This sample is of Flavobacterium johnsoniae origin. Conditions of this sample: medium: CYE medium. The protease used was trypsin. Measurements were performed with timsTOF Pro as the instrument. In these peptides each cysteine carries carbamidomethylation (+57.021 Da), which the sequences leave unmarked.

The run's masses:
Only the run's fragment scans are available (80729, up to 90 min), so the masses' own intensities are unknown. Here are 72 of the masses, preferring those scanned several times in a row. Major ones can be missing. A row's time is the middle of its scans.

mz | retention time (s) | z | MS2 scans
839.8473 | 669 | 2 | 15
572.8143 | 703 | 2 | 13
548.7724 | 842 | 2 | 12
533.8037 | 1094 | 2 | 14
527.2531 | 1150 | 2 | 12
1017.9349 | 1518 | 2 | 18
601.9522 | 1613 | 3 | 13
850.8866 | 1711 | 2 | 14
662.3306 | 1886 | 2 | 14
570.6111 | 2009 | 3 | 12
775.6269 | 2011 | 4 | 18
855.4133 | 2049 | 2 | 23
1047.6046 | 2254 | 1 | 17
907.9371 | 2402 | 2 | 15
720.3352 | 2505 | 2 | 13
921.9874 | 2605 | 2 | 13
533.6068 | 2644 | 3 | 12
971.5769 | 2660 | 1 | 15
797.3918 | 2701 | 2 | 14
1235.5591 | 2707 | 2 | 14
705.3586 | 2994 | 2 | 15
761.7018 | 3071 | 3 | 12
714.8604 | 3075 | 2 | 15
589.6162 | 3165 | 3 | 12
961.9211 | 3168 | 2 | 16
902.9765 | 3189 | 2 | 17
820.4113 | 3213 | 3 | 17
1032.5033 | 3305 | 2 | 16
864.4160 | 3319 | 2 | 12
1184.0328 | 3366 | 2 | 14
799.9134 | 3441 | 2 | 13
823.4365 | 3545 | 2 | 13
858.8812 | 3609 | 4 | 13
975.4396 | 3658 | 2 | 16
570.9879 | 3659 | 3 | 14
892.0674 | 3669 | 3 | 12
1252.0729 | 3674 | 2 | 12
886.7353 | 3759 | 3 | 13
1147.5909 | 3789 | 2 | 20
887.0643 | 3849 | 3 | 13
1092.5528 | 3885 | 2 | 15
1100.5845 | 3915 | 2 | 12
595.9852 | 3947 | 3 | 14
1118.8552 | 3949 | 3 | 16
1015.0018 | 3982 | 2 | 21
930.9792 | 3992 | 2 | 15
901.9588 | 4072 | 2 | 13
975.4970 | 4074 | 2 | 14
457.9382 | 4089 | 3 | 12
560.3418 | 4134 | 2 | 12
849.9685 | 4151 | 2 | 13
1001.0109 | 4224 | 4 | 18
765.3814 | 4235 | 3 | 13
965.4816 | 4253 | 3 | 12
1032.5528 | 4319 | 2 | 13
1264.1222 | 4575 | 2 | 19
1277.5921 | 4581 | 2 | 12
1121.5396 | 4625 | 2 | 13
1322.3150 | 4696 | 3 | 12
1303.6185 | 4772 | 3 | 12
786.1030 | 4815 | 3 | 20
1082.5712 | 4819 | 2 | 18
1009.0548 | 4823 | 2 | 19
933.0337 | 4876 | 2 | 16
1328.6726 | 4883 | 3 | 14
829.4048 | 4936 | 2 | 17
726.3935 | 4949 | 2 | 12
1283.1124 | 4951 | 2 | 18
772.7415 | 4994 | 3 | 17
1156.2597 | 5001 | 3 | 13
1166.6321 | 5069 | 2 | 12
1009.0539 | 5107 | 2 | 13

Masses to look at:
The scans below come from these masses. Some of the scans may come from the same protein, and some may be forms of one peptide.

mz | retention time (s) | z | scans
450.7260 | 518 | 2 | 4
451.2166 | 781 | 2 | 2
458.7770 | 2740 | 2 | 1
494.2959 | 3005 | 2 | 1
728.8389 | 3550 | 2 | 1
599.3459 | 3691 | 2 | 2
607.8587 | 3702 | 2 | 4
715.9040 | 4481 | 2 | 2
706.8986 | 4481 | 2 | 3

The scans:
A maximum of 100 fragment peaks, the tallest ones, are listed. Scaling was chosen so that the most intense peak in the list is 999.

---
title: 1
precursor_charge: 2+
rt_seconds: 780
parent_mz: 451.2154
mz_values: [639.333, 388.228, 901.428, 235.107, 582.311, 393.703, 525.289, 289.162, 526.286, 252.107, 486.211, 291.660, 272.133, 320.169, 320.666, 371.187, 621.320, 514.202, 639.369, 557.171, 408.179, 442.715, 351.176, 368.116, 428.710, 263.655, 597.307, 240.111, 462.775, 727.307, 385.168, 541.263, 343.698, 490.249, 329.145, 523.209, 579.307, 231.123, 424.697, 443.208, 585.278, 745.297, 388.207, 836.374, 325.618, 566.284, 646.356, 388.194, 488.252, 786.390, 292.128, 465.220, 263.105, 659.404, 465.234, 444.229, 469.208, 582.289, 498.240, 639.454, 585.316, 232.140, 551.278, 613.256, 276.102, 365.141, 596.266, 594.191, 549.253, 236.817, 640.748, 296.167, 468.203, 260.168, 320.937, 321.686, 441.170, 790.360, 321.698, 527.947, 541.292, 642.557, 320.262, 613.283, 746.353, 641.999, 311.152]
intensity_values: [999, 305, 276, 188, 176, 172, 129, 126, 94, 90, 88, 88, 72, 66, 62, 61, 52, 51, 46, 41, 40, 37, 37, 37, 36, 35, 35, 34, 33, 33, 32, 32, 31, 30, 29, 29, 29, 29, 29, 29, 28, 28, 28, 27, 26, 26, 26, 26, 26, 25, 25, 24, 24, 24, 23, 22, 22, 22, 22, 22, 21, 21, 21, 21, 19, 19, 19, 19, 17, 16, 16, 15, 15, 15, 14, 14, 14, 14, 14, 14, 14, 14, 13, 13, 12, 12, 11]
Interpreted peaks:
y2 +GR	232.14
y3 +G	289.16
y4 +V	388.23
y5 +H	525.29
y6 +G	582.31
y6++	291.66
y7 +G	639.33
y7++	320.17
y8 +F	786.39
y8++	393.70
b2 +N[Deamidated]F	263.11
b5 +GGH	514.20
b6 +V	613.28
b8 +GG	727.31
y3-NH3	272.13
a2	235.11
a3	292.13
a5	486.21
a6	585.28
prec	901.43
int GGH	252.11
int GGHV	351.18
Rank 1: N[Deamidated]FGGHVGGR
Assignment confidence: 0.99
Other contenders: none in contention

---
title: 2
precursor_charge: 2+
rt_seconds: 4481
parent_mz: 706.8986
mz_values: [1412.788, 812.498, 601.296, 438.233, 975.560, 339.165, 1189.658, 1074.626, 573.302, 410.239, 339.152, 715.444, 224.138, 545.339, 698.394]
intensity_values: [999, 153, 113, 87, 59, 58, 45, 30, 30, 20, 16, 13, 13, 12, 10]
Interpreted peaks: none
Rank 1: unidentified

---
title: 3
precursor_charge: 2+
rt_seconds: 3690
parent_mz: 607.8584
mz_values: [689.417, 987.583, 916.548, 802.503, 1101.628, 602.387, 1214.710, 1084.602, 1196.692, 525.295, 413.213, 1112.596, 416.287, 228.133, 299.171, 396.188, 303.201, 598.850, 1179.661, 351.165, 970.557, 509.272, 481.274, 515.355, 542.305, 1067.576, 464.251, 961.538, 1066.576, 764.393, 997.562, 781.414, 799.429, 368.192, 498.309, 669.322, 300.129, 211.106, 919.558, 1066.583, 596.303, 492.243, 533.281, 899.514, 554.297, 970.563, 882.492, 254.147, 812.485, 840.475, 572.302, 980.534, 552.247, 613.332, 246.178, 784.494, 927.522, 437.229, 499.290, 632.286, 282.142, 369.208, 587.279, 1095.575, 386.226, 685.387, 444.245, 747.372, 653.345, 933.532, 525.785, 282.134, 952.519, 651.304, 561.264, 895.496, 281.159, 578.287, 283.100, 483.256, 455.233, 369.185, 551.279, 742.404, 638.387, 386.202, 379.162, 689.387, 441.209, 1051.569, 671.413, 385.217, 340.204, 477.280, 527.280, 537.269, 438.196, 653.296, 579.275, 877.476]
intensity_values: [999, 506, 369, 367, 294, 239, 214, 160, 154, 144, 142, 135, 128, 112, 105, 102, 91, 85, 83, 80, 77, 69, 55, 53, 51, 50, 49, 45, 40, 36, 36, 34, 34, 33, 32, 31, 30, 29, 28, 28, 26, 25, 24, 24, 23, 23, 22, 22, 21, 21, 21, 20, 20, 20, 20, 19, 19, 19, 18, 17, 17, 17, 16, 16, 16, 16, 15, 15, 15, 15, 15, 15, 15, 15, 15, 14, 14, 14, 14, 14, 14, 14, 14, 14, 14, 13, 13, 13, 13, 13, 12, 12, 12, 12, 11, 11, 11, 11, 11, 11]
Interpreted peaks:
y2 +VK	246.18
y3 +G	303.20
y4 +I	416.29
y5 +V	515.36
y6 +S	602.39
y7 +S	689.42
y8 +L	802.50
y9 +N	916.55
y10 +A	987.58
y11 +N	1101.63
b2 +IN	228.13
b3 +A	299.17
b4 +N	413.21
b6 +LS	613.33
b8 +SV	799.43
y7-H2O	671.41
y8-H2O	784.49
y9-NH3	899.51
y10-NH3	970.56
y11-NH3	1084.60
y11-H2O++	542.31
b2-NH3	211.11
b3-H2O	281.16
b3-NH3	282.14
b4-NH3	396.19
b5-NH3	509.27
b6-NH3	596.30
b8-H2O	781.41
b9-NH3	895.50
b10-NH3	952.52
b11-NH3	1051.57
a4	385.22
prec-H2O++	598.85
prec	1214.71
int NAN	300.13
int ANLS	386.20
Rank 1: INANLSSVIGVK
Assignment confidence: 0.99
Other contenders: none in contention

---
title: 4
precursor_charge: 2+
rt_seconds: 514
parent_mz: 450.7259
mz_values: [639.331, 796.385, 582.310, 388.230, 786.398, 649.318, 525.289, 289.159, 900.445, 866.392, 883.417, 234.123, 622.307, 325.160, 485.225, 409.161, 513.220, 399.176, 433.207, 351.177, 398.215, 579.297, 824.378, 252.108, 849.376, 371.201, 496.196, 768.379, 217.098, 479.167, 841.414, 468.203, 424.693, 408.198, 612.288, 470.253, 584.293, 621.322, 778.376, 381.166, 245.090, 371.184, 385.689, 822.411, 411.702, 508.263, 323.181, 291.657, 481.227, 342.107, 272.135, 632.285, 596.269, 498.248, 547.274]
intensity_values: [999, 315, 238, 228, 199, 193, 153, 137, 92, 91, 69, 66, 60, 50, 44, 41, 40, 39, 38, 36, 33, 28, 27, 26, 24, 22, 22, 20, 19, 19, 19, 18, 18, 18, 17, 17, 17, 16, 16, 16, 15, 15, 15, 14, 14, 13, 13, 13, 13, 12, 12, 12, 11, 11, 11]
Against scan 1, the neutral mass is about 0.98 Da lighter. Recurring here: that scan's y3, y4, y5, y6, y6++, y7 and y8. Moved by the same mass: that scan's b5 to 513.22.
Interpreted peaks:
y3 +GGR	289.16
y4 +V	388.23
y5 +H	525.29
y6 +G	582.31
y6++	291.66
y7 +G	639.33
y8 +F	786.40
b5	513.22
b6 +V	612.29
y3-NH3	272.14
y4-NH3	371.20
y5-NH3	508.26
y7-NH3	622.31
b2-NH3	245.09
b5-NH3	496.20
a2	234.12
a5	485.23
a6	584.29
prec	900.45
int GGH	252.11
int GGHV	351.18
int FGGH	399.18
Rank 1: NFGGHVGGR
Assignment confidence: 0.99
Other contenders: none in contention

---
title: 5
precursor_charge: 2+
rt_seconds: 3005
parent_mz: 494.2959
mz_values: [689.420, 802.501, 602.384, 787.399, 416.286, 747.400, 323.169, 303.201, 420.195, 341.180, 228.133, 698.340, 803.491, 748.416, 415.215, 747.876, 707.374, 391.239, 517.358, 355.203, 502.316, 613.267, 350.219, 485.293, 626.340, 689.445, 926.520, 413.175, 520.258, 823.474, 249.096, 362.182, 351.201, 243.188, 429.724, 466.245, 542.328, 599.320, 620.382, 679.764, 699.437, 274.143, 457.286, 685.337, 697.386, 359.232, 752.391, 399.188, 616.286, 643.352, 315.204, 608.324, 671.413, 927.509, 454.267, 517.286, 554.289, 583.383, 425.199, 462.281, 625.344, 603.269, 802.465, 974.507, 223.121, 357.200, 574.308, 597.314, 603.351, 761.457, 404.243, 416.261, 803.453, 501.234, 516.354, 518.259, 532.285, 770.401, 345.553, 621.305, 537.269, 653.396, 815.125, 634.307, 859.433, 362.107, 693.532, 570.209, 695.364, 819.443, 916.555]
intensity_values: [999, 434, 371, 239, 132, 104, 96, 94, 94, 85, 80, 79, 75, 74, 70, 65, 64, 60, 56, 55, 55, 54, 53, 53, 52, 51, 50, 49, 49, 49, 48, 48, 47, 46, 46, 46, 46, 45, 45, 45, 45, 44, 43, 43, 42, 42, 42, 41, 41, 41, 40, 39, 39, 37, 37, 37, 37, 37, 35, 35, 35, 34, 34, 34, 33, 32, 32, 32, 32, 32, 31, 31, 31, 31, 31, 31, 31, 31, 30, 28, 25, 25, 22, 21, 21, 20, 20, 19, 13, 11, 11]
Compared with scan 3, this peptide measures about 227.12 Da lighter. Shared peaks include that scan's y3, y4, y6, y7, y8 and y9.
Interpreted peaks:
y3 +GVK	303.20
y4 +I	416.29
y6 +SV	602.38
y7 +S	689.42
y8 +L	802.50
y9 +N	916.56
y7-H2O	671.41
b6-H2O	554.29
b9-H2O	823.47
prec-H2O++	485.29
Rank 1: ANLSSVIGVK
Assignment confidence: 0.99
Other contenders: none in contention

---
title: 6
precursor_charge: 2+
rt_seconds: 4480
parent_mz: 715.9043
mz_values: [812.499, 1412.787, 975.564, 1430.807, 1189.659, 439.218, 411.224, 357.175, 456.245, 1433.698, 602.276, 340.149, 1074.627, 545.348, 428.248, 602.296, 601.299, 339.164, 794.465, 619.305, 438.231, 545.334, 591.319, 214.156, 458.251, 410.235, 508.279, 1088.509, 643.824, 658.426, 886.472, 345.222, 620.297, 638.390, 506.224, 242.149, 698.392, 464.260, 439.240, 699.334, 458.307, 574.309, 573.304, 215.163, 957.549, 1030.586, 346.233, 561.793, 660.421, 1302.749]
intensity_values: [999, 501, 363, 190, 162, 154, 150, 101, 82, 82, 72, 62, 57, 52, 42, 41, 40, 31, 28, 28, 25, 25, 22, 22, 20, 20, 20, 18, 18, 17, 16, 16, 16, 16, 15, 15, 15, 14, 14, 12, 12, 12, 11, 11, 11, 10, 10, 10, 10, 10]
Interpreted peaks:
y3 +GLR	345.22
y4 +L	458.31
y5 +S	545.33
y6 +L	658.43
y8 +PG	812.50
y9 +Y	975.56
y10 +V	1074.63
y11 +D	1189.66
y12 +L	1302.75
b2 +QL	242.15
b3 +D	357.18
b4 +V	456.25
b5 +Y	619.31
b8 +PGL	886.47
y9-H2O	957.55
b3-H2O	339.16
b3-NH3	340.15
b4-H2O	438.23
b4-NH3	439.22
b5-H2O	601.30
b5-NH3	602.28
b6-NH3	699.33
a2	214.16
a4	428.25
prec	1430.81
Rank 1: QLDVYPGLSLGLR
Assignment confidence: 0.99
Other contenders: none in contention

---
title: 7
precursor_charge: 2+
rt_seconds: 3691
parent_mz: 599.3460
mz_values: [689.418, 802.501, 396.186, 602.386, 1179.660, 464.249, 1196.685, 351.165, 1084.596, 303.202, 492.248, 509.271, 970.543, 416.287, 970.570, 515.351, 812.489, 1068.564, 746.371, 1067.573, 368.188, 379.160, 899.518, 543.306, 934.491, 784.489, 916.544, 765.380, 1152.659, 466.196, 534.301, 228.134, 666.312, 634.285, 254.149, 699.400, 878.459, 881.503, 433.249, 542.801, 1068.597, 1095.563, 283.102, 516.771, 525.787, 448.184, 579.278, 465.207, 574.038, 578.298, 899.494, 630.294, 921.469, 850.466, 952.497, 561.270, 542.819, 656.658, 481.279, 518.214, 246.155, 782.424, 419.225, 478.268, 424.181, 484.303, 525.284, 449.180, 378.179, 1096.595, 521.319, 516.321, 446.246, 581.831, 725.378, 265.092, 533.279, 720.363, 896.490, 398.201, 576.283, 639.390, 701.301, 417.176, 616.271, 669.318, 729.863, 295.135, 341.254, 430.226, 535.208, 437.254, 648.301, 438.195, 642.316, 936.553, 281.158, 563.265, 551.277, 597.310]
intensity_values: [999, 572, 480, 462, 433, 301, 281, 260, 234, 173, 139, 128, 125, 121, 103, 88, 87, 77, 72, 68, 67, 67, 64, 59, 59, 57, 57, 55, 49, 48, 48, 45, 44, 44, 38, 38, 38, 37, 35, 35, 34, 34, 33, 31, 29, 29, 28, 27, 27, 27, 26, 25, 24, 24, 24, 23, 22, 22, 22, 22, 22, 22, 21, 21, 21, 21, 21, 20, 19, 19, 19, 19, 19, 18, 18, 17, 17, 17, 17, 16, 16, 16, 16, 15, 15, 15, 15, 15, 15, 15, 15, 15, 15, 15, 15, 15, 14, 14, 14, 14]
Against scan 3, the neutral mass is about 17.02 Da lighter. Recurring here: scan 3's b2, y3, y4, y5, y6, y7 and y8. Moved by the same mass: scan 3's b4 to 396.19, y9 to 899.52, y11 to 1084.60.
Interpreted peaks:
y3 +GVK	303.20
y4 +I	416.29
y5 +V	515.35
y6 +S	602.39
y7 +S	689.42
y8 +L	802.50
y9 +N[Ammonia-loss]	899.52
y11 +NA	1084.60
y11++	542.80
b2 +IN	228.13
b4 +AN[Ammonia-loss]	396.19
b5 +L	509.27
y8-H2O	784.49
y9-H2O	881.50
y11-NH3	1067.57
b3-H2O	281.16
b4-H2O	378.18
b4-NH3	379.16
b5-NH3	492.25
b6-H2O	578.30
b6-NH3	579.28
b7-NH3	666.31
b8-NH3	765.38
b9-NH3	878.46
b10-H2O	934.49
a5	481.28
int NAN[Ammonia-loss]	283.10
Rank 1: INAN[Ammonia-loss]LSSVIGVK
Assignment confidence: 0.70
Other contenders: another sequence or form (0.30)

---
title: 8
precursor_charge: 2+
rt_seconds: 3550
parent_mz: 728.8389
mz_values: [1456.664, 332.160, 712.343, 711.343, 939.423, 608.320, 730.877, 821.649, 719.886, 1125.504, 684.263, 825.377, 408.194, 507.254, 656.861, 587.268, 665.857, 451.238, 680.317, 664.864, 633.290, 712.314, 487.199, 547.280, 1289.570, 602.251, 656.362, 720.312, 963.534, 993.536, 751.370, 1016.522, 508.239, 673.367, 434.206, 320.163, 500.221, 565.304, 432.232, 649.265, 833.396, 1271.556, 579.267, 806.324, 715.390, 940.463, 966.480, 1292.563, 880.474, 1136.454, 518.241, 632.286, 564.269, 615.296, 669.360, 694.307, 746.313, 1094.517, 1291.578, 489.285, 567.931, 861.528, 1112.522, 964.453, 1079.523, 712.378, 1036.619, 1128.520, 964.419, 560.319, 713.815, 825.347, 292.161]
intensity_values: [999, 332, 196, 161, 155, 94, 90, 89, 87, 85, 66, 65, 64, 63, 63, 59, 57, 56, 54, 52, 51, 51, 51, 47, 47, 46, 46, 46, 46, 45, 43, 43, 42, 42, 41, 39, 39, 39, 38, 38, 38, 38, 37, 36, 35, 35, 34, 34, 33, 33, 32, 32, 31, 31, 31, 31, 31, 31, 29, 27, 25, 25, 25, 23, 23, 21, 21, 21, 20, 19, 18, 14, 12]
Interpreted peaks:
y6	711.34
b11	1125.50
y6-NH3	694.31
b13-H2O	1292.56
prec-NH3++	720.31
prec	1456.66
Rank 1: TGQAPGFSYTDANK
Assignment confidence: 0.40
Other contenders: another sequence or form (0.60)

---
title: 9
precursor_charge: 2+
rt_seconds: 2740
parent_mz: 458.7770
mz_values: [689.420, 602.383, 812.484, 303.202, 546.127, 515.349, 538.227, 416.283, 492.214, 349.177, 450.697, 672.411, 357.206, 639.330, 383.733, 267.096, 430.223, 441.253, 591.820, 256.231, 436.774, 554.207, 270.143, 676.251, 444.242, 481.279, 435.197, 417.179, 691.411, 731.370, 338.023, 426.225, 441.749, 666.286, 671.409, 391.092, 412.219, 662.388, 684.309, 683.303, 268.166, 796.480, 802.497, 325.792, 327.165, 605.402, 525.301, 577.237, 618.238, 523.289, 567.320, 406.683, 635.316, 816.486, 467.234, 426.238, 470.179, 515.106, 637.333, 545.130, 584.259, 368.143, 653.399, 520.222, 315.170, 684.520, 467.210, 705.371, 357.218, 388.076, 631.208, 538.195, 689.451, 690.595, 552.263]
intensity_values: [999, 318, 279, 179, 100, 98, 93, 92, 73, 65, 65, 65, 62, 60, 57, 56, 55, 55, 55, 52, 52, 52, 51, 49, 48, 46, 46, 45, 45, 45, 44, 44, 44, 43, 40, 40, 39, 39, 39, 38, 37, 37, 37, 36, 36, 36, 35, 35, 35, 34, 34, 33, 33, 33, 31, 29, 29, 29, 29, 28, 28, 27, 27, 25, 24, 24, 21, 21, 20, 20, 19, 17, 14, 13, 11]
Against scan 5, this peptide measures about 71.04 Da lighter. Recurring here: that scan's y3, y4, y6, y7 and y8.
Interpreted peaks:
y3 +GVK	303.20
y4 +I	416.28
y5 +V	515.35
y6 +S	602.38
y7 +S	689.42
y8 +L	802.50
b3 +NLS	315.17
y7-H2O	671.41
Rank 1: NLSSVIGVK
Assignment confidence: 0.99
Other contenders: none in contention

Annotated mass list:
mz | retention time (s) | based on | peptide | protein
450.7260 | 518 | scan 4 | NFGGHVGGR | Outer membrane protein beta-barrel domain-containing protein (A0A1M5RBA5)
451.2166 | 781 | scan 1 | N[Deamidated]FGGHVGGR | Outer membrane protein beta-barrel domain-containing protein (A0A1M5RBA5)
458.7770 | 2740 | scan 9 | NLSSVIGVK | Outer membrane protein beta-barrel domain-containing protein (A0A1M5RBA5)
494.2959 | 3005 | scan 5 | ANLSSVIGVK | Outer membrane protein beta-barrel domain-containing protein (A0A1M5RBA5)
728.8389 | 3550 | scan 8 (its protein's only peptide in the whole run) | TGQAPGFSYTDANK (only a guess) | CYCS of Bos taurus, a contaminant, if the peptide is right (rests on one peptide)
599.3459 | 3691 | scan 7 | INAN[Ammonia-loss]LSSVIGVK (uncertain) | Outer membrane protein beta-barrel domain-containing protein (A0A1M5RBA5), if the peptide is right
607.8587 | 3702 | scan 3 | INANLSSVIGVK | Outer membrane protein beta-barrel domain-containing protein (A0A1M5RBA5)
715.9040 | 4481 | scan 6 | QLDVYPGLSLGLR | Outer membrane protein beta-barrel domain-containing protein (A0A1M5RBA5)
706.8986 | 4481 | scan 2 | not assigned | -

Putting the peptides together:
- Scans 1, 3, 4, 5, 6 and 9: 5 peptides of Outer membrane protein beta-barrel domain-containing protein (SAMN05444388_10882, A0A1M5RBA5). These scans cover residues 99-132 of its 177 residues. Scan 7 may belong here too.